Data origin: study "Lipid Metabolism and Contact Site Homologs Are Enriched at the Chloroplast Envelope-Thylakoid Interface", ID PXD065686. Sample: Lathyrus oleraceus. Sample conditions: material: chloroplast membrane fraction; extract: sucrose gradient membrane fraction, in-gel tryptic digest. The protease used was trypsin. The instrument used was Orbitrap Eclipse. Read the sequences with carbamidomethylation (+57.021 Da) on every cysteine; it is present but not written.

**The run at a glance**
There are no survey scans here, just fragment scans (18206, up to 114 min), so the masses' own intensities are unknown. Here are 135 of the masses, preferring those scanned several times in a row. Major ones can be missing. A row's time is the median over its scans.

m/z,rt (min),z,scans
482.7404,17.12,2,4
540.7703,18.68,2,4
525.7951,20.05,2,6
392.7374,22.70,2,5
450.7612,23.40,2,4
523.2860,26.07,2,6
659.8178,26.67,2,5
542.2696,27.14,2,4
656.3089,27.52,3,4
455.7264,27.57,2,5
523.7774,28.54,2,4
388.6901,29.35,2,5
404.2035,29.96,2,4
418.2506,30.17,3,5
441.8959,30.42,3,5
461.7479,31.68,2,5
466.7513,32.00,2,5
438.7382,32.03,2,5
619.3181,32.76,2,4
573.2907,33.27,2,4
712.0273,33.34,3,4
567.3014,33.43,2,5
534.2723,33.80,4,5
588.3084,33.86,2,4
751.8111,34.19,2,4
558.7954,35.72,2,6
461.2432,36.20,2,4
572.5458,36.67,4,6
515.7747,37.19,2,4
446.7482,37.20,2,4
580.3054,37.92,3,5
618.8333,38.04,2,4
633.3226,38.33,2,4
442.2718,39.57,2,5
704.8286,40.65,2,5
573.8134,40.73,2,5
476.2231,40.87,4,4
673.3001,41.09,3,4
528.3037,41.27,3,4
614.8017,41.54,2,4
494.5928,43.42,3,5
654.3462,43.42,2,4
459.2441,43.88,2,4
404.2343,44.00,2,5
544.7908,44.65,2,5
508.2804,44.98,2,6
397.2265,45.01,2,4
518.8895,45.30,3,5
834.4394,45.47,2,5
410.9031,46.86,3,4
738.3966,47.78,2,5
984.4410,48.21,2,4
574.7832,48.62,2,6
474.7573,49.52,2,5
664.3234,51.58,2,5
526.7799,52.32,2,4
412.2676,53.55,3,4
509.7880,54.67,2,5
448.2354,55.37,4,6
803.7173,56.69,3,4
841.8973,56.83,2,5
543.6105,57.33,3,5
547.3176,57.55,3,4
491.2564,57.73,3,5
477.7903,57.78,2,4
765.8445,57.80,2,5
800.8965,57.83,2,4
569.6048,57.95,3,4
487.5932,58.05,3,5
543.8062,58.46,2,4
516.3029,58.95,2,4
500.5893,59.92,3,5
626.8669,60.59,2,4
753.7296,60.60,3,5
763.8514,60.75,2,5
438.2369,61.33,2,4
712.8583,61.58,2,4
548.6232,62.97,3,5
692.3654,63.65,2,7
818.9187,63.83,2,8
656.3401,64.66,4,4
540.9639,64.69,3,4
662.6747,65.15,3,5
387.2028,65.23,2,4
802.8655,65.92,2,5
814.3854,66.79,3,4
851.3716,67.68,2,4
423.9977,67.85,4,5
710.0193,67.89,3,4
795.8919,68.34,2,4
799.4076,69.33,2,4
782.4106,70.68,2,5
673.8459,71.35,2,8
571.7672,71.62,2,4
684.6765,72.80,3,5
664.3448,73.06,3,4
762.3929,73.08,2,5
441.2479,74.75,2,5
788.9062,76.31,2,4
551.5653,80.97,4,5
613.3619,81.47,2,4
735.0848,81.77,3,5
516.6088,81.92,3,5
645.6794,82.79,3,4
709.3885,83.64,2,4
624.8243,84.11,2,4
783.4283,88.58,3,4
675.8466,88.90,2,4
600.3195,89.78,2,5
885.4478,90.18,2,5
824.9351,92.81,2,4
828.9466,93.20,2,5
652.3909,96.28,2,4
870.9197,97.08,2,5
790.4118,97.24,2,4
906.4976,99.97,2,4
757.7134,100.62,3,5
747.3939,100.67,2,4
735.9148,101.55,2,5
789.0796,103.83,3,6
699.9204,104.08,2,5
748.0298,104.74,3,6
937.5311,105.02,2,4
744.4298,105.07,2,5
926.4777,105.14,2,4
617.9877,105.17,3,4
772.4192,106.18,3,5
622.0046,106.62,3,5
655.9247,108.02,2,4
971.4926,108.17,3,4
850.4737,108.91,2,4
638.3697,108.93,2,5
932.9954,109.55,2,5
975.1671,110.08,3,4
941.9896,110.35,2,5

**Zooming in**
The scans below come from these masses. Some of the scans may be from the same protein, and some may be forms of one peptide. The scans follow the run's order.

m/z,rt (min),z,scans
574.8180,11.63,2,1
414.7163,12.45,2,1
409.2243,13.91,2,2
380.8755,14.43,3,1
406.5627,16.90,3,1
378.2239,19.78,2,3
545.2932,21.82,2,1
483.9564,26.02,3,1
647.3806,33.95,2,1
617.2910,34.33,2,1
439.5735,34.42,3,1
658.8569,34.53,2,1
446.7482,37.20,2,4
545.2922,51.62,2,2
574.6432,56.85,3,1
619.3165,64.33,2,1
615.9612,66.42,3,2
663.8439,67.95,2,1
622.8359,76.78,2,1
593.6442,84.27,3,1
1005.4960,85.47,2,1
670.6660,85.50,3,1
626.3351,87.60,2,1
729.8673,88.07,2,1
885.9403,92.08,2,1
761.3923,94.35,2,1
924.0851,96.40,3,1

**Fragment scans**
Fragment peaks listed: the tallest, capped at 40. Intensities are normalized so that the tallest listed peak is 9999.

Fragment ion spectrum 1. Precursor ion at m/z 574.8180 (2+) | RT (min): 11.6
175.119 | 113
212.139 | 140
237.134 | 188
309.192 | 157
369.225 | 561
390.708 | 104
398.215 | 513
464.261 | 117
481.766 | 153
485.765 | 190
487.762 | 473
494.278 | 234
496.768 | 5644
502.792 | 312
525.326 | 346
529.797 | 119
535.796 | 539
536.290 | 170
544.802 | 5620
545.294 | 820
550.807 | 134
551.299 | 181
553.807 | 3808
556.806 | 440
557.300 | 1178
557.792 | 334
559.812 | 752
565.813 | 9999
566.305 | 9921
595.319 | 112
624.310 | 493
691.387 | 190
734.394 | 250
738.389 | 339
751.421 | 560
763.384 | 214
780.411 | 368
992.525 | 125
Best candidate: GSPRPERPPR
Reliability: very high
Also possible: none
What each peak is:
* 175.119 = y1
* 369.225 = y3
* 390.708 = b7++
* 398.215 = b4
* 487.762 = b9++
* 494.278 = y8-NH3++
* 502.792 = y8++
* 525.326 = y4
* 565.813 = prec-H2O++
* 566.305 = prec-NH3++
* 624.310 = b6
* 734.394 = y6-NH3
* 751.421 = y6
* 763.384 = b7-NH3
* 780.411 = b7

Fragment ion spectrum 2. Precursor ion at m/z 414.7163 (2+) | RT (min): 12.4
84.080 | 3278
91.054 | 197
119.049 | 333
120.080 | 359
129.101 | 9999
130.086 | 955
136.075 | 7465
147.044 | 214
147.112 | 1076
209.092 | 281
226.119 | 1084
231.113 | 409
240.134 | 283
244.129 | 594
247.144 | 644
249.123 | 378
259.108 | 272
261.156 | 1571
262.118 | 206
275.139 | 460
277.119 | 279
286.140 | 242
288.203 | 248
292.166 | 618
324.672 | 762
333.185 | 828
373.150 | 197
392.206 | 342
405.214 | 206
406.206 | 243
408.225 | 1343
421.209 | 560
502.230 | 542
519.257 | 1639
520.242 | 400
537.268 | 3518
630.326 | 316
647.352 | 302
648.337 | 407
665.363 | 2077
Best candidate: unknown

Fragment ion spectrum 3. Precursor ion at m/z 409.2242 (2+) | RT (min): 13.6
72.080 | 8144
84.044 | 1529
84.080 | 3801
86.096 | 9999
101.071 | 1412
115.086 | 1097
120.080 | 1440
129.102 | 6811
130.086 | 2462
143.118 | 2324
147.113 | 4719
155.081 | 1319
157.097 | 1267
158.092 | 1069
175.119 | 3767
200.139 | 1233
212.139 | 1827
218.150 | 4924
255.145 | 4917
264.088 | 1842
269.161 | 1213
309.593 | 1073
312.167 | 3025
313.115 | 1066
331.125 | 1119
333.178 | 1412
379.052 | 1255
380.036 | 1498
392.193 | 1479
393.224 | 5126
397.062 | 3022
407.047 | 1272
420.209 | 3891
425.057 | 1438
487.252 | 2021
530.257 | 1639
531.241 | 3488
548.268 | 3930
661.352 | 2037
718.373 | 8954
Best candidate: VGIQSDAK
Reliability: very high
Also possible: none
What each peak is:
* 72.080 = imm. V
* 84.044 = imm. Q-NH3
* 84.080 = imm. K-NH3
* 86.096 = imm. L/I
* 101.071 = imm. Q
* 129.102 = a2
* 130.086 = y1-NH3
* 147.113 = y1
* 157.097 = b2
* 200.139 = y2-H2O
* 218.150 = y2
* 313.115 = QSD-H2O internal
* 331.125 = QSD internal
* 333.178 = y3
* 420.209 = y4
* 530.257 = y5-H2O
* 531.241 = y5-NH3
* 548.268 = y5
* 661.352 = y6
* 718.373 = y7

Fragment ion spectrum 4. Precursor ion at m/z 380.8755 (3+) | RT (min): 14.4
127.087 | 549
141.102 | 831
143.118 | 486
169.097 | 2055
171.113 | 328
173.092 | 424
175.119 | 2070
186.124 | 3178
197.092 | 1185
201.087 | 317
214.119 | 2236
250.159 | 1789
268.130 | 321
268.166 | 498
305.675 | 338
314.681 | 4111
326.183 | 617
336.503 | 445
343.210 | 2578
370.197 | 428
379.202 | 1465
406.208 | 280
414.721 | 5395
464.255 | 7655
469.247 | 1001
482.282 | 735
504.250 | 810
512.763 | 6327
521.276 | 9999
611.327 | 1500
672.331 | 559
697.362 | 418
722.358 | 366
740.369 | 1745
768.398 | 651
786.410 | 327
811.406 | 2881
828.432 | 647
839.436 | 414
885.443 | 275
Best candidate: VNVAEERPAR
Reliability: very high
Also possible: none
What each peak is:
* 141.102 = PA-CO internal
* 143.118 = VA-CO internal
* 169.097 = PA internal
* 171.113 = VA internal
* 173.092 = AE-CO internal
* 175.119 = y1
* 186.124 = a2
* 197.092 = b2-NH3
* 201.087 = AE internal
* 214.119 = b2
* 250.159 = y4++
* 305.675 = y5-H2O++
* 314.681 = y5++
* 326.183 = y3-NH3
* 343.210 = y3
* 370.197 = y6-H2O++
* 379.202 = y6++
* 406.208 = y7-NH3++
* 414.721 = y7++
* 464.255 = y8++
* 482.282 = y4-NH3
* 512.763 = y9-NH3++
* 521.276 = y9++
* 611.327 = y5-NH3
* 740.369 = y6-NH3
* 811.406 = y7-NH3
* 828.432 = y7

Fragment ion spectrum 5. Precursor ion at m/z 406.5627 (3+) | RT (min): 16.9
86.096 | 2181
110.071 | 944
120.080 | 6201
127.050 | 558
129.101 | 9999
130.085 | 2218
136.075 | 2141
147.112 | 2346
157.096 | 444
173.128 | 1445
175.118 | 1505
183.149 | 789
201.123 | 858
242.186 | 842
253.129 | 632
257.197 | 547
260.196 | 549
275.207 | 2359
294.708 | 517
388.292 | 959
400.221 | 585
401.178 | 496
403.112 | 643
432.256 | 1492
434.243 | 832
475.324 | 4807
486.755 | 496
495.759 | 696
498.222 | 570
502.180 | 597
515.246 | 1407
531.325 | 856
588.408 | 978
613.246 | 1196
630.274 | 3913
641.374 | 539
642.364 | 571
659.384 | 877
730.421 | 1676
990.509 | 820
Best candidate: KVGDDDLSLKK
Reliability: very high
Also possible: none
What each peak is:
* 86.096 = imm. L/I
* 129.101 = y1-H2O
* 130.085 = y1-NH3
* 147.112 = y1
* 157.096 = VG internal
* 173.128 = LS-CO internal
* 201.123 = LS internal
* 242.186 = LK internal
* 257.197 = a3
* 275.207 = y2
* 294.708 = y5++
* 388.292 = y3
* 400.221 = b4
* 403.112 = GDDD internal
* 475.324 = y4
* 486.755 = y9-H2O++
* 495.759 = y9++
* 498.222 = b5-NH3
* 515.246 = b5
* 588.408 = y5
* 613.246 = b6-NH3
* 630.274 = b6
* 990.509 = y9
Probable second peptide in the scan: FGM[Oxidation]HAQVGTVR [z=3] - y1 175.118, y4 432.256, y5 531.325, y6 659.384, y7 730.421

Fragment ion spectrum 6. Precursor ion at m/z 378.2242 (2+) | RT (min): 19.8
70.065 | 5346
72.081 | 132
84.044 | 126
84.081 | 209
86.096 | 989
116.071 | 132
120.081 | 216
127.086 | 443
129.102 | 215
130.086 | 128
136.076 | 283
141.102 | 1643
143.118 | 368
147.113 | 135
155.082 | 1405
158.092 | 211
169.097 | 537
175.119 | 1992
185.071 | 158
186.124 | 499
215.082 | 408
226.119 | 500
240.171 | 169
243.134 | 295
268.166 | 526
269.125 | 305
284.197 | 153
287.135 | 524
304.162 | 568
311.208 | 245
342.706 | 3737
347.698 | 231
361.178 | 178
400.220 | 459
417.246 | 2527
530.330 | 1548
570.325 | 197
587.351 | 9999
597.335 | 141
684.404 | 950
Best candidate: APGIIER
Reliability: very high
Also possible: none
What each peak is:
* 70.065 = imm. P
* 84.044 = imm. E-H2O
* 86.096 = imm. L/I
* 127.086 = PG-CO internal
* 141.102 = a2
* 155.082 = PG internal
* 158.092 = y1-NH3
* 169.097 = b2
* 175.119 = y1
* 226.119 = b3
* 243.134 = IE internal
* 268.166 = PGI internal
* 284.197 = GII internal
* 287.135 = y2-NH3
* 304.162 = y2
* 342.706 = y6++
* 400.220 = y3-NH3
* 417.246 = y3
* 530.330 = y4
* 570.325 = y5-NH3
* 587.351 = y5
* 684.404 = y6

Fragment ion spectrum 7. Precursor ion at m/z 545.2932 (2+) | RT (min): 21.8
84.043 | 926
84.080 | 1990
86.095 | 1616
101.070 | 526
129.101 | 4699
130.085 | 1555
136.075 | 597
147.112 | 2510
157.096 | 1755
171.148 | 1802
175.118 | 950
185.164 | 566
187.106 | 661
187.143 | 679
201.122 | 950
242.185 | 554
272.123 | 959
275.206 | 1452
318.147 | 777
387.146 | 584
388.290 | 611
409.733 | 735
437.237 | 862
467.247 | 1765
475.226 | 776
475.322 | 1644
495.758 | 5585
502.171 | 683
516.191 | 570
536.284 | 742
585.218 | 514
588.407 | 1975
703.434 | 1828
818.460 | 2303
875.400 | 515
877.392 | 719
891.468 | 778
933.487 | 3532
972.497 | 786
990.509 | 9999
Compared with scan 5, the neutral mass is about 128.09 Da lighter. The peaks in common include that scan's y1, y2, y3, y4, y5, y9 and y9++. Shifted by that mass: scan 5's b4 to 272.123 (b3 here), b5 to 387.146 (b4 here), b6 to 502.171 (b5 here).
Best candidate: VGDDDLSLKK
Reliability: very high
Also possible: none
What each peak is:
* 84.080 = imm. K-NH3
* 86.095 = imm. L/I
* 129.101 = a2
* 130.085 = y1-NH3
* 147.112 = y1
* 157.096 = b2
* 201.122 = LS internal
* 242.185 = LK internal
* 272.123 = b3
* 275.206 = y2
* 387.146 = b4
* 388.290 = y3
* 409.733 = y7++
* 467.247 = y8++
* 475.322 = y4
* 495.758 = y9++
* 502.171 = b5
* 536.284 = prec-H2O++
* 588.407 = y5
* 703.434 = y6
* 818.460 = y7
* 933.487 = y8
* 972.497 = y9-H2O
* 990.509 = y9

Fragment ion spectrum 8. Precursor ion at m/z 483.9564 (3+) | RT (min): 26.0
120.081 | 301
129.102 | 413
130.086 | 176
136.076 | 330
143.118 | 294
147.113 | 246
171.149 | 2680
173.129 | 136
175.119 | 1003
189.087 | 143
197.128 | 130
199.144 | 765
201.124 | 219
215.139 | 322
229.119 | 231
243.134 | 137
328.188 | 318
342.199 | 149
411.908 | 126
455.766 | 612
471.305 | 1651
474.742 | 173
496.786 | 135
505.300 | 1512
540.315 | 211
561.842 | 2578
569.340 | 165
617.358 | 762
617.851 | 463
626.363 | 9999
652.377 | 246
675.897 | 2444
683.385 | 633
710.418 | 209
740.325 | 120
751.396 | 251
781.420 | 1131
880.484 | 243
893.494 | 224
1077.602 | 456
Best candidate: VVEIVARPDAPKR
Reliability: very high
Also possible: none
What each peak is:
* 171.149 = a2
* 175.119 = y1
* 199.144 = b2
* 201.124 = VE-CO internal
* 215.139 = EI-CO internal
* 229.119 = VE internal
* 243.134 = EI internal
* 328.188 = b3
* 342.199 = y6++
* 455.766 = y8++
* 471.305 = y4
* 496.786 = y9-NH3++
* 505.300 = y9++
* 561.842 = y10++
* 617.358 = y11-H2O++
* 617.851 = y11-NH3++
* 626.363 = y11++
* 675.897 = y12++
* 683.385 = y6
* 893.494 = y8-NH3

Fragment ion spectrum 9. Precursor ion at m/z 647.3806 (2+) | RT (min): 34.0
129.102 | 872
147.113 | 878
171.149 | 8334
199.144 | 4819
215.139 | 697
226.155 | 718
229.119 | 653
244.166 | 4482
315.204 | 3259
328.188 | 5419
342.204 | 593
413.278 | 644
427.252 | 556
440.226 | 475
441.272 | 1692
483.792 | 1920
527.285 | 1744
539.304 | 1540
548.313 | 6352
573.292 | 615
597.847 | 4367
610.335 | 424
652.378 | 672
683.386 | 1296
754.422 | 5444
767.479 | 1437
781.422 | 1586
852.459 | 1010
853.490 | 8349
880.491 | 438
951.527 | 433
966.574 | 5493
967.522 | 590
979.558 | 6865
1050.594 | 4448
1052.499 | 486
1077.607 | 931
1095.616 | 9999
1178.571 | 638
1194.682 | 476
Relative to scan 8, the neutral mass is about 156.10 Da lighter. Shared peaks include scan 8's b2 and b3. Shifted by that mass, divided by the ion's charge: that scan's y4 to 315.204 (y3 here), y6 to 527.285 (y5 here), y9++ to 427.252 (y8++ here), y10++ to 483.792 (y9++ here), y11++ to 548.313 (y10++ here).
Best candidate: VVEIVARPDAPK
Reliability: very high
Also possible: none
What each peak is:
* 129.102 = y1-H2O
* 147.113 = y1
* 171.149 = a2
* 199.144 = b2
* 226.155 = y2-H2O
* 229.119 = VE internal
* 244.166 = y2
* 315.204 = y3
* 328.188 = b3
* 342.204 = VEI internal
* 413.278 = a4
* 427.252 = y8++
* 440.226 = ARPD internal
* 441.272 = b4
* 483.792 = y9++
* 527.285 = y5
* 539.304 = y10-H2O++
* 548.313 = y10++
* 597.847 = y11++
* 683.386 = y6
* 754.422 = y7
* 767.479 = b7
* 853.490 = y8
* 966.574 = y9
* 979.558 = b9
* 1050.594 = b10
* 1077.607 = y10-H2O
* 1095.616 = y10
* 1194.682 = y11

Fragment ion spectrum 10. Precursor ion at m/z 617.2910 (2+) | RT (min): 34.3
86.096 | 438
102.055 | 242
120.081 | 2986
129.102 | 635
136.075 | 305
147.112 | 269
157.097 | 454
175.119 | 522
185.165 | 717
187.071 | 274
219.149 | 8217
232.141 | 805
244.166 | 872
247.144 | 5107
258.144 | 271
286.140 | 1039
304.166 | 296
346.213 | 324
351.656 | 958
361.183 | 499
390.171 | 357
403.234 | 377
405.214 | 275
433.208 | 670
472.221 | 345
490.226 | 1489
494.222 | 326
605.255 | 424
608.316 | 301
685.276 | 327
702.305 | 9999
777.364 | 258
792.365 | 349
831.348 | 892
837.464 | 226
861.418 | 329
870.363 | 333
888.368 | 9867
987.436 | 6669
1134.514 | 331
Best candidate: VFVGEPDEEGR
Reliability: very high
Also possible: none
What each peak is:
* 102.055 = imm. E
* 120.081 = imm. F
* 129.102 = VG-CO internal
* 157.097 = VG internal
* 175.119 = y1
* 187.071 = GE internal
* 219.149 = a2
* 232.141 = y2
* 247.144 = b2
* 286.140 = VGE internal
* 304.166 = FVG internal
* 346.213 = b3
* 351.656 = y6++
* 361.183 = y3
* 403.234 = b4
* 433.208 = FVGE internal
* 490.226 = y4
* 494.222 = y9++
* 605.255 = y5
* 685.276 = y6-NH3
* 702.305 = y6
* 831.348 = y7
* 870.363 = y8-H2O
* 888.368 = y8
* 987.436 = y9
* 1134.514 = y10

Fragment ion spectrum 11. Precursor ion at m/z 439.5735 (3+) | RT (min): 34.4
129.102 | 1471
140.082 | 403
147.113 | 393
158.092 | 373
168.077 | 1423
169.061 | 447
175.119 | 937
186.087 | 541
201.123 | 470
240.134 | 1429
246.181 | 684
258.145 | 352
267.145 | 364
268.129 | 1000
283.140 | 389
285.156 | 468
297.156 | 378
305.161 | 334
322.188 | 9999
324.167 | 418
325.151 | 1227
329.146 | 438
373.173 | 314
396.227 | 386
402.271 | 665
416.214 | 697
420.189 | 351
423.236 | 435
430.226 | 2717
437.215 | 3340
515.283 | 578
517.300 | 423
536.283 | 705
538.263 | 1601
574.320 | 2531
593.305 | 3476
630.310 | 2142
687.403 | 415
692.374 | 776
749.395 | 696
Best candidate: KETGVDLGDGVVK
Reliability: very high
Also possible: none
What each peak is:
* 129.102 = y1-H2O
* 147.113 = y1
* 240.134 = b2-H2O
* 246.181 = y2
* 258.145 = b2
* 329.146 = GDGV internal
* 373.173 = TGVD internal
* 402.271 = y4
* 416.214 = b4
* 515.283 = b5
* 517.300 = y5
* 574.320 = y6
* 630.310 = b6
* 687.403 = y7

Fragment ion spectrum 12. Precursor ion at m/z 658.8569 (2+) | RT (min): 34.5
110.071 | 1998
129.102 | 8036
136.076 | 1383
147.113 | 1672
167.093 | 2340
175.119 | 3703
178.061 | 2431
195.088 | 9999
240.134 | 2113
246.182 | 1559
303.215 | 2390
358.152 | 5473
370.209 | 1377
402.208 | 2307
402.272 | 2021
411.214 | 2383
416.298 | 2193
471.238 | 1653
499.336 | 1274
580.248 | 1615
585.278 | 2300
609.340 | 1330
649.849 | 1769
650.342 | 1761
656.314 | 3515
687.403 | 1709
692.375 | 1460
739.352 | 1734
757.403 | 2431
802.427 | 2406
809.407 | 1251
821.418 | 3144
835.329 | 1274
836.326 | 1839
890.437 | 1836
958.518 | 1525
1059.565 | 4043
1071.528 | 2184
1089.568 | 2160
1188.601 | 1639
Same neutral mass as scan 11, at another charge and at about the same time. The peaks in common include scan 11's y1, y2, y4 and y7.
Best candidate: KETGVDLGDGVVK
Reliability: very high
Also possible: none
What each peak is:
* 129.102 = y1-H2O
* 147.113 = y1
* 240.134 = b2-H2O
* 246.182 = y2
* 402.272 = y4
* 649.849 = prec-H2O++
* 650.342 = prec-NH3++
* 687.403 = y7
* 802.427 = y8
* 958.518 = y10
* 1059.565 = y11
* 1071.528 = b11
* 1188.601 = y12

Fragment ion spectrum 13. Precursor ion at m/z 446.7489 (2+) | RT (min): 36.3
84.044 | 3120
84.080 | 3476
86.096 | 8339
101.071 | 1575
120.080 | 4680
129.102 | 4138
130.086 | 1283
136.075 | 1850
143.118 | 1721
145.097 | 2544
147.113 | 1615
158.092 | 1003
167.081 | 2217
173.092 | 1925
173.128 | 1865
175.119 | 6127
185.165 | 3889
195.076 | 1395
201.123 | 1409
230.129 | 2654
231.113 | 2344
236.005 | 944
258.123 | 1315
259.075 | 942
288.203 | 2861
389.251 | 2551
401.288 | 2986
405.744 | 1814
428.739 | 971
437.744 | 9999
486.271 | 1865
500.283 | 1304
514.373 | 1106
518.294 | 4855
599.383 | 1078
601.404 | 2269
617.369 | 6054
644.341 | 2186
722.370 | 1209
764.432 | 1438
Best candidate: QFVETLR
Reliability: very high
Also possible: none
What each peak is:
* 84.044 = imm. E-H2O
* 86.096 = imm. L/I
* 101.071 = a1
* 120.080 = imm. F
* 158.092 = y1-NH3
* 175.119 = y1
* 258.123 = b2-H2O
* 288.203 = y2
* 389.251 = y3
* 437.744 = prec-H2O++
* 500.283 = y4-H2O
* 518.294 = y4
* 764.432 = y6

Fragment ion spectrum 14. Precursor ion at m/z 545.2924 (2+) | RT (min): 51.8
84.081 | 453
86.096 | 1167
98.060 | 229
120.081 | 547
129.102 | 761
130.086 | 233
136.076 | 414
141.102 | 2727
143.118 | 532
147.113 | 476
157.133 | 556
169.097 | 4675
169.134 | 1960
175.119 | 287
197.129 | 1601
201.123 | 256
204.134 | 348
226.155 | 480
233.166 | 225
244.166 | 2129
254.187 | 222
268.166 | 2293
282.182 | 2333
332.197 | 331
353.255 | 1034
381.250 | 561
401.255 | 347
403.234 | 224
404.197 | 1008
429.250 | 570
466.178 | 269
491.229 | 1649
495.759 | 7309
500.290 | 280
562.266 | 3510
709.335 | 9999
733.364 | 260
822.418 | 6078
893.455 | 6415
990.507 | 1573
Best candidate: VPAIFASCPK
Reliability: very high
Also possible: none
What each peak is:
* 84.081 = imm. K-NH3
* 86.096 = imm. L/I
* 120.081 = imm. F
* 129.102 = y1-H2O
* 130.086 = y1-NH3
* 141.102 = PA-CO internal
* 147.113 = y1
* 169.097 = PA internal
* 169.134 = a2
* 197.129 = b2
* 226.155 = y2-H2O
* 244.166 = y2
* 268.166 = b3
* 282.182 = PAI internal
* 332.197 = AIF internal
* 353.255 = a4
* 381.250 = b4
* 403.234 = AIFA internal
* 404.197 = y3
* 429.250 = PAIF internal
* 466.178 = FASC internal
* 491.229 = y4
* 495.759 = y9++
* 500.290 = PAIFA internal
* 562.266 = y5
* 709.335 = y6
* 822.418 = y7
* 893.455 = y8
* 990.507 = y9

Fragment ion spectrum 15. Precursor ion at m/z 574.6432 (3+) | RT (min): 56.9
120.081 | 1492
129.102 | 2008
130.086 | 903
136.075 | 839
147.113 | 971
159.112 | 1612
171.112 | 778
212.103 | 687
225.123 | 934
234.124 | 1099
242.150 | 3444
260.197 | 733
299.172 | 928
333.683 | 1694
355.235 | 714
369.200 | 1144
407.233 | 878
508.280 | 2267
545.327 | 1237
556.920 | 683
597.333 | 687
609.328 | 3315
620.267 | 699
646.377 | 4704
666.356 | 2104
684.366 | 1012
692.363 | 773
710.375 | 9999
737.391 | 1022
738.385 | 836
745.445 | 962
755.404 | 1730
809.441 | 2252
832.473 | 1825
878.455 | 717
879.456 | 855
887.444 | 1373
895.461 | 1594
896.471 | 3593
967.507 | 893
Best candidate: IQLGQGSAASVTTTM[Oxidation]LK
Reliability: very high
Also possible: none
What each peak is:
* 129.102 = y1-H2O
* 130.086 = y1-NH3
* 147.113 = y1
* 171.112 = LG internal
* 225.123 = b2-NH3
* 242.150 = b2
* 260.197 = y2
* 299.172 = QLG internal
* 355.235 = b3
* 407.233 = y3
* 508.280 = y4
* 545.327 = y5-CH4SO
* 597.333 = b6
* 609.328 = y5
* 646.377 = y6-CH4SO
* 666.356 = b7-H2O
* 684.366 = b7
* 692.363 = y6-H2O
* 710.375 = y6
* 737.391 = b8-H2O
* 738.385 = b8-NH3
* 745.445 = y7-CH4SO
* 755.404 = b8
* 809.441 = y7
* 832.473 = y8-CH4SO
* 878.455 = y8-H2O
* 879.456 = y8-NH3
* 895.461 = b10-H2O
* 896.471 = y8
* 967.507 = y9

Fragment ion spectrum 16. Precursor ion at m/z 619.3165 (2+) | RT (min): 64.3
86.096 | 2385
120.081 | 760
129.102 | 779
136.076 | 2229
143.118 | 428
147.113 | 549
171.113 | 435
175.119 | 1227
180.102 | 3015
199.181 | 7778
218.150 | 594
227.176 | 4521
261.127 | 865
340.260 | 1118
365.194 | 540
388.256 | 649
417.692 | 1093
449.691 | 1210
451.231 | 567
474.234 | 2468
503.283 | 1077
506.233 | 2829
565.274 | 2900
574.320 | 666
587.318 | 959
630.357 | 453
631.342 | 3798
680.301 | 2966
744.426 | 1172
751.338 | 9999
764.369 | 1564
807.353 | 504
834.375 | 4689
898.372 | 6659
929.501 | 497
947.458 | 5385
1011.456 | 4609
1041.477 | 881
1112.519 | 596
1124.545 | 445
Best candidate: LLLM[Oxidation]ADNFER
Reliability: very high
Also possible: none
What each peak is:
* 86.096 = imm. L/I
* 120.081 = imm. F
* 175.119 = y1
* 199.181 = a2
* 227.176 = b2
* 261.127 = LM[Oxidation] internal
* 340.260 = b3
* 417.692 = y7-CH4SO++
* 449.691 = y7++
* 451.231 = y3
* 474.234 = y8-CH4SO++
* 506.233 = y8++
* 565.274 = y4
* 587.318 = prec-CH4SO++
* 680.301 = y5
* 751.338 = y6
* 834.375 = y7-CH4SO
* 898.372 = y7
* 947.458 = y8-CH4SO
* 1011.456 = y8
* 1124.545 = y9

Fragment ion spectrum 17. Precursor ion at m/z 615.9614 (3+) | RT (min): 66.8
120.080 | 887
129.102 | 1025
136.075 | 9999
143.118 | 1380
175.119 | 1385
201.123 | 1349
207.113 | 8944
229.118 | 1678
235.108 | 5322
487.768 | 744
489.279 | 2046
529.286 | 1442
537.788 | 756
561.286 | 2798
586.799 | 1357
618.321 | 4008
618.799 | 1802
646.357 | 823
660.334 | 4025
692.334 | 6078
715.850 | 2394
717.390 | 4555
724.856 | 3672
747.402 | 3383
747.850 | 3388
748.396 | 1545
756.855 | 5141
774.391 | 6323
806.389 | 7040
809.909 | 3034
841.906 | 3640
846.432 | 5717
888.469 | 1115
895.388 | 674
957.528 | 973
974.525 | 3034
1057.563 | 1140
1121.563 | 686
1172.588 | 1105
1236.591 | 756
Best candidate: YAVEFDM[Oxidation]KEVENSLR
Reliability: very high
Also possible: none
What each peak is:
* 120.080 = imm. F
* 136.075 = imm. Y
* 175.119 = y1
* 201.123 = SL internal
* 207.113 = a2
* 229.118 = VE internal
* 235.108 = b2
* 487.768 = y8++
* 489.279 = y4
* 529.286 = y9-CH4SO++
* 561.286 = y9++
* 586.799 = y10-CH4SO++
* 618.321 = y5
* 618.799 = y10++
* 660.334 = y11-CH4SO++
* 692.334 = y11++
* 717.390 = y6
* 724.856 = y12-CH4SO++
* 747.850 = y12-H2O++
* 756.855 = y12++
* 774.391 = y13-CH4SO++
* 806.389 = y13++
* 809.909 = y14-CH4SO++
* 841.906 = y14++
* 846.432 = y7
* 974.525 = y8
* 1057.563 = y9-CH4SO
* 1121.563 = y9
* 1172.588 = y10-CH4SO
* 1236.591 = y10

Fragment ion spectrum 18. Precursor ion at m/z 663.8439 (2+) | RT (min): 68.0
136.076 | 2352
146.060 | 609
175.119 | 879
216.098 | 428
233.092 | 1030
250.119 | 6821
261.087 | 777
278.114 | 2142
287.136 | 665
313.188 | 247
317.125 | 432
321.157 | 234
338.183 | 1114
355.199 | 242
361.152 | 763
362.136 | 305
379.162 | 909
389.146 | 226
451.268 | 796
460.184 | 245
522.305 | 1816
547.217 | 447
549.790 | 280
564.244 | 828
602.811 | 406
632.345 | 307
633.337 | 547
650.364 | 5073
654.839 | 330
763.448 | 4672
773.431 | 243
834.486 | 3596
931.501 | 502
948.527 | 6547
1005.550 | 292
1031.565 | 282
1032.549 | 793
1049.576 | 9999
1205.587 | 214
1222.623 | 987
Best candidate: NYTNAIQALYR
Reliability: very high
Also possible: none
What each peak is:
* 136.076 = imm. Y
* 175.119 = y1
* 216.098 = TN internal
* 250.119 = a2
* 261.087 = b2-NH3
* 278.114 = b2
* 287.136 = TNA internal
* 313.188 = AIQ internal
* 321.157 = y2-NH3
* 338.183 = y2
* 361.152 = b3-H2O
* 362.136 = b3-NH3
* 379.162 = b3
* 451.268 = y3
* 522.305 = y4
* 547.217 = b5-NH3
* 564.244 = b5
* 633.337 = y5-NH3
* 650.364 = y5
* 654.839 = prec-H2O++
* 763.448 = y6
* 834.486 = y7
* 931.501 = y8-NH3
* 948.527 = y8
* 1031.565 = y9-H2O
* 1032.549 = y9-NH3
* 1049.576 = y9

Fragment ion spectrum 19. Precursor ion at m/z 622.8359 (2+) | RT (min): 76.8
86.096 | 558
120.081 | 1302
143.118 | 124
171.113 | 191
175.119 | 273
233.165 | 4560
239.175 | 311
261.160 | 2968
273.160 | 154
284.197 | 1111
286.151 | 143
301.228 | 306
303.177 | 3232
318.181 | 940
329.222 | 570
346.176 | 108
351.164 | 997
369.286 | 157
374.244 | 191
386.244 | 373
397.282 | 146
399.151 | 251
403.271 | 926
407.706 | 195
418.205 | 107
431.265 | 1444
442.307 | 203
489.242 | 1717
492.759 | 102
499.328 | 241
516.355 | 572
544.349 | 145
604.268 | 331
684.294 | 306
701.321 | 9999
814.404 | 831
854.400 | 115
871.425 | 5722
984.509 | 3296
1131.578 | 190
Best candidate: LFIGLPDADQR
Reliability: very high
Also possible: none
What each peak is:
* 86.096 = imm. L/I
* 120.081 = imm. F
* 143.118 = IG-CO internal
* 171.113 = IG internal
* 175.119 = y1
* 233.165 = a2
* 261.160 = b2
* 284.197 = IGL internal
* 286.151 = y2-NH3
* 303.177 = y2
* 318.181 = FIG internal
* 351.164 = y6++
* 374.244 = b3
* 399.151 = PDAD internal
* 403.271 = a4
* 407.706 = y7++
* 418.205 = y3
* 431.265 = b4
* 489.242 = y4
* 492.759 = y9++
* 516.355 = a5
* 544.349 = b5
* 604.268 = y5
* 684.294 = y6-NH3
* 701.321 = y6
* 814.404 = y7
* 854.400 = y8-NH3
* 871.425 = y8
* 984.509 = y9
* 1131.578 = y10

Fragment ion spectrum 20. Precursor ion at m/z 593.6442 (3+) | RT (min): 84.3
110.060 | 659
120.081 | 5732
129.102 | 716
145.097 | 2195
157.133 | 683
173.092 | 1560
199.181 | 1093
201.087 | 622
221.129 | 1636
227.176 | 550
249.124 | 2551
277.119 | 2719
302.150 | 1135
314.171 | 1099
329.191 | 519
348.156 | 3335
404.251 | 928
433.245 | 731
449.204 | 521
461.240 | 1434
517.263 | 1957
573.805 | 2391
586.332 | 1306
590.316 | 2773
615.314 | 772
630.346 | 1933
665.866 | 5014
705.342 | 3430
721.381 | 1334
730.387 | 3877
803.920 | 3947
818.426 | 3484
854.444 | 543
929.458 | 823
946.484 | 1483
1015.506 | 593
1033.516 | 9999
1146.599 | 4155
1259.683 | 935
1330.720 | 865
Best candidate: ATFEALISQLDGEKEK
Reliability: very high
Also possible: none
What each peak is:
* 120.081 = imm. F
* 129.102 = y1-H2O
* 145.097 = a2
* 173.092 = b2
* 199.181 = LI-CO internal
* 201.087 = EA internal
* 221.129 = TF-CO internal
* 227.176 = LI internal
* 249.124 = TF internal
* 277.119 = FE internal
* 302.150 = b3-H2O
* 314.171 = EAL internal
* 348.156 = FEA internal
* 404.251 = y3
* 449.204 = b4
* 461.240 = FEAL internal
* 517.263 = y9++
* 573.805 = y10++
* 590.316 = y5
* 615.314 = b6-H2O
* 630.346 = y11++
* 665.866 = y12++
* 705.342 = y6
* 721.381 = y13-H2O++
* 730.387 = y13++
* 803.920 = y14++
* 818.426 = y7
* 854.444 = y15++
* 929.458 = y8-NH3
* 946.484 = y8
* 1015.506 = y9-H2O
* 1033.516 = y9
* 1146.599 = y10
* 1259.683 = y11
* 1330.720 = y12

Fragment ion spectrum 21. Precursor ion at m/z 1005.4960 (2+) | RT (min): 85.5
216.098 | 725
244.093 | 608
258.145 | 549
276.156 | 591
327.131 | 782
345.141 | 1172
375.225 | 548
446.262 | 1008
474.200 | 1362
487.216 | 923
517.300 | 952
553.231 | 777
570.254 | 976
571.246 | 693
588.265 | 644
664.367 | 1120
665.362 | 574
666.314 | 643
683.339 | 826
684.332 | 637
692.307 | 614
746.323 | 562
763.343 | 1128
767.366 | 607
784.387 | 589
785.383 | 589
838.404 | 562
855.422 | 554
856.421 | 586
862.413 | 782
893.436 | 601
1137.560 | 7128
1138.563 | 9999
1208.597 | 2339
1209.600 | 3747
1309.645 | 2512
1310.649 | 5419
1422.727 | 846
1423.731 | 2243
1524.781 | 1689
Best candidate: AATNETLTAPFNDFAAVEK
Reliability: very high
Also possible: none
What each peak is:
* 216.098 = TN internal
* 244.093 = NE internal
* 258.145 = y2-H2O
* 276.156 = y2
* 327.131 = TNE-H2O internal
* 345.141 = TNE internal
* 375.225 = y3
* 446.262 = y4
* 474.200 = PFND internal
* 487.216 = b5
* 517.300 = y5
* 570.254 = b6-H2O
* 588.265 = b6
* 664.367 = y6
* 683.339 = b7-H2O
* 692.307 = PFNDFA internal
* 784.387 = b8-H2O
* 785.383 = b8-H2O 13C
* 855.422 = b9-H2O
* 856.421 = b9-H2O 13C
* 893.436 = y8
* 1137.560 = y10
* 1138.563 = y10 13C
* 1208.597 = y11
* 1309.645 = y12
* 1422.727 = y13

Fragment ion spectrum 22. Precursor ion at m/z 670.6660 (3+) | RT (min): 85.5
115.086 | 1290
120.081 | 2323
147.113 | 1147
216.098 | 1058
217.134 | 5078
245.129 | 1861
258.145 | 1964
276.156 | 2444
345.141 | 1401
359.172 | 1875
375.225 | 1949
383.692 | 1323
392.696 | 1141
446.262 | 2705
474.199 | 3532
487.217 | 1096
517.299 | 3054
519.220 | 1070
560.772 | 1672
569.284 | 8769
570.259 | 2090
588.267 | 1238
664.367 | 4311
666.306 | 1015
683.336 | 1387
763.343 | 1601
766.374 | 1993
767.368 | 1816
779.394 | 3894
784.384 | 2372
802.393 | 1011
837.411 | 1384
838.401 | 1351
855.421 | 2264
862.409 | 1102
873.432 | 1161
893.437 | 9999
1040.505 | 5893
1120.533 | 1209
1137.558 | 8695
The same neutral mass as scan 21, at another charge and at about the same time. Recurring here: scan 21's b6, y2, y3, y4, y5, y6, y8 and y10.
Best candidate: AATNETLTAPFNDFAAVEK
Reliability: very high
Also possible: none
What each peak is:
* 115.086 = a2
* 120.081 = imm. F
* 147.113 = y1
* 216.098 = TN internal
* 217.134 = PF-CO internal
* 245.129 = PF internal
* 258.145 = y2-H2O
* 276.156 = y2
* 345.141 = TNE internal
* 359.172 = PFN internal
* 375.225 = y3
* 446.262 = y4
* 474.199 = PFND internal
* 487.217 = b5
* 517.299 = y5
* 560.772 = y10-NH3++
* 569.284 = y10++
* 588.267 = b6
* 664.367 = y6
* 683.336 = b7-H2O
* 779.394 = y7
* 784.384 = b8-H2O
* 802.393 = b8
* 855.421 = b9-H2O
* 873.432 = b9
* 893.437 = y8
* 1040.505 = y9
* 1120.533 = y10-NH3
* 1137.558 = y10

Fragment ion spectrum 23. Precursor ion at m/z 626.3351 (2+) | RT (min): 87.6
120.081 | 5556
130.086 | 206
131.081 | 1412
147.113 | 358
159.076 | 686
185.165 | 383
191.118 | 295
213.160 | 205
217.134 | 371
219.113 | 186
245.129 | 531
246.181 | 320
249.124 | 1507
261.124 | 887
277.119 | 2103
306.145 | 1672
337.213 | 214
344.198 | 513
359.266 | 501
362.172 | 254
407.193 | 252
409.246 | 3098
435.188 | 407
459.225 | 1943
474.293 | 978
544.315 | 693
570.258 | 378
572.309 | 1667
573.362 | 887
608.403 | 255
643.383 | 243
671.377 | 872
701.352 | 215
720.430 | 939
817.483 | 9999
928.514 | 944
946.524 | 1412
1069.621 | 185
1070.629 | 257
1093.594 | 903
Best candidate: SAFEPFVDIVK
Reliability: very high
Also possible: none
What each peak is:
* 120.081 = imm. F
* 130.086 = y1-NH3
* 131.081 = a2
* 147.113 = y1
* 159.076 = b2
* 185.165 = IV-CO internal
* 191.118 = AF-CO internal
* 213.160 = IV internal
* 217.134 = PF-CO internal
* 219.113 = AF internal
* 245.129 = PF internal
* 246.181 = y2
* 249.124 = FE-CO internal
* 277.119 = FE internal
* 306.145 = b3
* 344.198 = PFV internal
* 359.266 = y3
* 362.172 = FVD internal
* 407.193 = a4
* 409.246 = y7++
* 435.188 = b4
* 459.225 = PFVD internal
* 474.293 = y4
* 572.309 = PFVDI internal
* 573.362 = y5
* 671.377 = PFVDIV internal
* 720.430 = y6
* 817.483 = y7
* 928.514 = y8-H2O
* 946.524 = y8
* 1093.594 = y9

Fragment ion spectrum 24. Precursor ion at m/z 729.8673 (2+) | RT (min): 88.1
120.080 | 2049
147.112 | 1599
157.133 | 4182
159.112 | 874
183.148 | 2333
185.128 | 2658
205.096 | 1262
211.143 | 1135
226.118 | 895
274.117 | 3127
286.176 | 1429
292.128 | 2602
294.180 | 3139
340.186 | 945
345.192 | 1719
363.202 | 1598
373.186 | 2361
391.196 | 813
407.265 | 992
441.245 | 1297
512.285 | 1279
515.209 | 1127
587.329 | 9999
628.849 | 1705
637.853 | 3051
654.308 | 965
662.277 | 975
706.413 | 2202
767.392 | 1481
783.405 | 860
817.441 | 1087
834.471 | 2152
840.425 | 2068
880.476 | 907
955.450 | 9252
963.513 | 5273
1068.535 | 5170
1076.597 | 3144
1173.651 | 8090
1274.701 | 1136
Best candidate: FGSVIN[Deamidated]GAAEAFFK
Reliability: very high
Also possible: none
What each peak is:
* 120.080 = imm. F
* 147.112 = y1
* 205.096 = b2
* 274.117 = b3-H2O
* 292.128 = b3
* 294.180 = y2
* 363.202 = a4
* 373.186 = b4-H2O
* 391.196 = b4
* 441.245 = y3
* 512.285 = y4
* 783.405 = y7
* 840.425 = y8
* 955.450 = y9
* 1068.535 = y10

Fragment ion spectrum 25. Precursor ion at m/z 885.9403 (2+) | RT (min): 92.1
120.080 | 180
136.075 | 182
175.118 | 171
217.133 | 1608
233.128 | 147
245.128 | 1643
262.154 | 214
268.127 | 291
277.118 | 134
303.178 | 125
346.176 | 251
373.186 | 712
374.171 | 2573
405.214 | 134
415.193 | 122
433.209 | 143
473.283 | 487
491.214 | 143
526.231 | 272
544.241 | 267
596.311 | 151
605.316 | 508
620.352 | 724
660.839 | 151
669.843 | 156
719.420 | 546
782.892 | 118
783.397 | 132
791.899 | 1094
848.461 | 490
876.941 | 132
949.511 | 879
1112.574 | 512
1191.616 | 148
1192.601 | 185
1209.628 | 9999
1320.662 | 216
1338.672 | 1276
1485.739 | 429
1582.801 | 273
Best candidate: STPFQ[Deamidated]PYTEVFGLQR
Reliability: very high
Also possible: none
What each peak is:
* 120.080 = imm. F
* 136.075 = imm. Y
* 175.118 = y1
* 217.133 = PF-CO internal
* 245.128 = PF internal
* 268.127 = b3-H2O
* 277.118 = FQ[Deamidated] internal
* 303.178 = y2
* 346.176 = TPF internal
* 374.171 = PFQ[Deamidated] internal
* 405.214 = a4
* 415.193 = b4-H2O
* 433.209 = b4
* 473.283 = y4
* 491.214 = Q[Deamidated]PYT internal
* 544.241 = b5-H2O
* 596.311 = y10-H2O++
* 605.316 = y10++
* 620.352 = y5
* 660.839 = y11-H2O++
* 669.843 = y11++
* 719.420 = y6
* 782.892 = y13-H2O++
* 783.397 = y13-H2O++ 13C
* 791.899 = y13++
* 848.461 = y7
* 876.941 = prec-H2O++
* 949.511 = y8
* 1112.574 = y9
* 1191.616 = y10-H2O
* 1192.601 = y10-NH3
* 1209.628 = y10
* 1320.662 = y11-H2O
* 1338.672 = y11
* 1485.739 = y12
* 1582.801 = y13

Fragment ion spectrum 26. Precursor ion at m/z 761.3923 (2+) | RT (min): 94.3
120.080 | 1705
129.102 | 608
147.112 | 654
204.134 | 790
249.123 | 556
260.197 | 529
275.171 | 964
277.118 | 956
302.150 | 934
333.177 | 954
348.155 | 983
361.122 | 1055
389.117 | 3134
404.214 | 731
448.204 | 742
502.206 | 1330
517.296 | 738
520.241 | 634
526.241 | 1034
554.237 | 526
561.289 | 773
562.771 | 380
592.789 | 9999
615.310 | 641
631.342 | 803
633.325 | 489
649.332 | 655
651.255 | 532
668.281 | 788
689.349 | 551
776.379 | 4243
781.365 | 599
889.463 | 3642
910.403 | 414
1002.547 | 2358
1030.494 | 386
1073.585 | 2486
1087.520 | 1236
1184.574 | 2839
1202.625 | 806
Compared with scan 20, the neutral mass is about 257.14 Da lighter. Moved by the same mass: scan 20's y3 to 147.112 (y1 here), y5 to 333.177 (y3 here), y6 to 448.204 (y4 here), y7 to 561.289 (y5 here), y8 to 689.349 (y6 here).
Best candidate: ATFEALISQLDGEK
Reliability: very high
Also possible: none
What each peak is:
* 120.080 = imm. F
* 129.102 = y1-H2O
* 147.112 = y1
* 302.150 = b3-H2O
* 333.177 = y3
* 348.155 = FEA internal
* 448.204 = y4
* 520.241 = b5
* 561.289 = y5
* 615.310 = b6-H2O
* 633.325 = b6
* 689.349 = y6
* 776.379 = y7
* 889.463 = y8
* 1002.547 = y9
* 1073.585 = y10
* 1202.625 = y11

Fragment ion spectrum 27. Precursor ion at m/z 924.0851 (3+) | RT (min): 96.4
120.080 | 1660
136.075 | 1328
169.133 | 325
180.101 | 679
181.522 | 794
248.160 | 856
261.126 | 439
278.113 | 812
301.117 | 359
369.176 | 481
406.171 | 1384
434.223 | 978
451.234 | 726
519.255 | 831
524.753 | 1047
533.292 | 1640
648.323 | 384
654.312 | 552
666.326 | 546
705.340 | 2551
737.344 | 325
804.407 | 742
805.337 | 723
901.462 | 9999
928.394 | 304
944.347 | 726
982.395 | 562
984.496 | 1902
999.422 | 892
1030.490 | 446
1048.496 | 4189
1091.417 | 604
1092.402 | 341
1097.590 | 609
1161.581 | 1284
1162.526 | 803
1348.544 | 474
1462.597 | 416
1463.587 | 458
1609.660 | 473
Best candidate: YNQLFDM[Oxidation]AYADNFIM[Oxidation]PVGDVGETK
Reliability: very high
Also possible: none
What each peak is:
* 120.080 = imm. F
* 136.075 = imm. Y
* 180.101 = y3-H2O++
* 248.160 = y2
* 261.126 = IM[Oxidation] internal
* 278.113 = b2
* 369.176 = PVGD internal
* 406.171 = b3
* 434.223 = y4
* 451.234 = y9++
* 519.255 = b4
* 524.753 = y10++
* 533.292 = y5
* 648.323 = y6
* 666.326 = b5
* 705.340 = y7
* 804.407 = y8
* 901.462 = y9
* 928.394 = b7
* 982.395 = b8-NH3
* 984.496 = y10-CH4SO
* 999.422 = b8
* 1030.490 = y10-H2O
* 1048.496 = y10
* 1161.581 = y11
* 1348.544 = b11
* 1462.597 = b12
* 1609.660 = b13

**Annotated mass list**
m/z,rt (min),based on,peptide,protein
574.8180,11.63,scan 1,GSPRPERPPR,RNA-binding protein cp31b (A0A9D4XEC0)
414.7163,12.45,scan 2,unknown,-
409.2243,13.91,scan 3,VGIQSDAK,GrpE protein homolog (A0A9D4WU13)
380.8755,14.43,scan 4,VNVAEERPAR,RNA-binding protein cp31b (A0A9D4XEC0)
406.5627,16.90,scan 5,KVGDDDLSLKK,NAD(P)-binding domain-containing protein (A0A9D4X7J3)
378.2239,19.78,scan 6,APGIIER,ATPA
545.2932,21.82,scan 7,VGDDDLSLKK,NAD(P)-binding domain-containing protein (A0A9D4X7J3)
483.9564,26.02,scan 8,VVEIVARPDAPKR,NAD(P)-binding domain-containing protein (A0A9D4X7J3)
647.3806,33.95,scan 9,VVEIVARPDAPK,NAD(P)-binding domain-containing protein (A0A9D4X7J3)
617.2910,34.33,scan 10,VFVGEPDEEGR,Inactive ATP-dependent zinc metalloprotease FTSHI 3 (A0A9D5BFE7)
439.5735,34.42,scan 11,KETGVDLGDGVVK,ATP-dependent zinc metalloprotease FTSH 12 (A0A9D4XHG0)
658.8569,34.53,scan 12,KETGVDLGDGVVK,ATP-dependent zinc metalloprotease FTSH 12 (A0A9D4XHG0)
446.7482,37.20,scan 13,QFVETLR,GrpE protein homolog (A0A9D4WU13)
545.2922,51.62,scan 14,VPAIFASCPK,Protein RETICULATA-RELATED 3 (A0A9D4XWY1)
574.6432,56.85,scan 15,IQLGQGSAASVTTTM[Oxidation]LK,Uncharacterized protein (A0A9D4ZU85)
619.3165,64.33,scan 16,LLLM[Oxidation]ADNFER,GrpE protein homolog (A0A9D4WU13)
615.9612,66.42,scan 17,YAVEFDM[Oxidation]KEVENSLR,ATP-dependent zinc metalloprotease FTSH 12 (A0A9D4XHG0)
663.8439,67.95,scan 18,NYTNAIQALYR,Uncharacterized protein (A0A9D4ZU85)
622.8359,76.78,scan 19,LFIGLPDADQR,ATP-dependent zinc metalloprotease FTSH 12 (A0A9D4XHG0)
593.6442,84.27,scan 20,ATFEALISQLDGEKEK,ATP-dependent zinc metalloprotease FTSH 12 (A0A9D4XHG0)
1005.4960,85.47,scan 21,AATNETLTAPFNDFAAVEK,"glutamate-1-semialdehyde 2,1-aminomutase (A0A9D4WIQ7)"
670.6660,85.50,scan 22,AATNETLTAPFNDFAAVEK,"glutamate-1-semialdehyde 2,1-aminomutase (A0A9D4WIQ7)"
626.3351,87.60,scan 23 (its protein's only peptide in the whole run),SAFEPFVDIVK,Uncharacterized protein (A0A9D4W675) (rests on one peptide)
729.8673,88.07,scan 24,FGSVIN[Deamidated]GAAEAFFK,Preprotein translocase subunit scy2 (A0A9D5AWC1)
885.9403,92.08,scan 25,STPFQ[Deamidated]PYTEVFGLQR,"Chlorophyll a-b binding protein, chloroplastic (A0A9D5A3V3)"
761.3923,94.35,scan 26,ATFEALISQLDGEK,ATP-dependent zinc metalloprotease FTSH 12 (A0A9D4XHG0)
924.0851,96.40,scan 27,YNQLFDM[Oxidation]AYADNFIM[Oxidation]PVGDVGETK,ATP-dependent zinc metalloprotease FTSH 12 (A0A9D4XHG0)

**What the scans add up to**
- Scans 1 and 4: 2 peptides of RNA-binding protein cp31b (KIW84_041942, A0A9D4XEC0). These scans cover residues 193-202 and 281-290 of its 292 residues.
- Scans 3, 13 and 16: 3 peptides of GrpE protein homolog (KIW84_053944, A0A9D4WU13). These scans cover residues 154-161, 168-177 and 202-208 of its 294 residues.
- Scans 5, 7, 8 and 9: 4 peptides of NAD(P)-binding domain-containing protein (KIW84_041239, A0A9D4X7J3). These scans cover residues 47-57 and 267-279 of its 291 residues.
- Scans 11, 12, 17, 19, 20, 26 and 27: 6 peptides of ATP-dependent zinc metalloprotease FTSH 12 (KIW84_044279, A0A9D4XHG0). These scans cover residues 80-92, 299-313, 448-471, 591-606 and 644-654 of its 990 residues.
- Scans 15 and 18: 2 peptides of Uncharacterized protein (KIW84_071829, A0A9D4ZU85). These scans cover residues 46-62 and 150-160 of its 302 residues.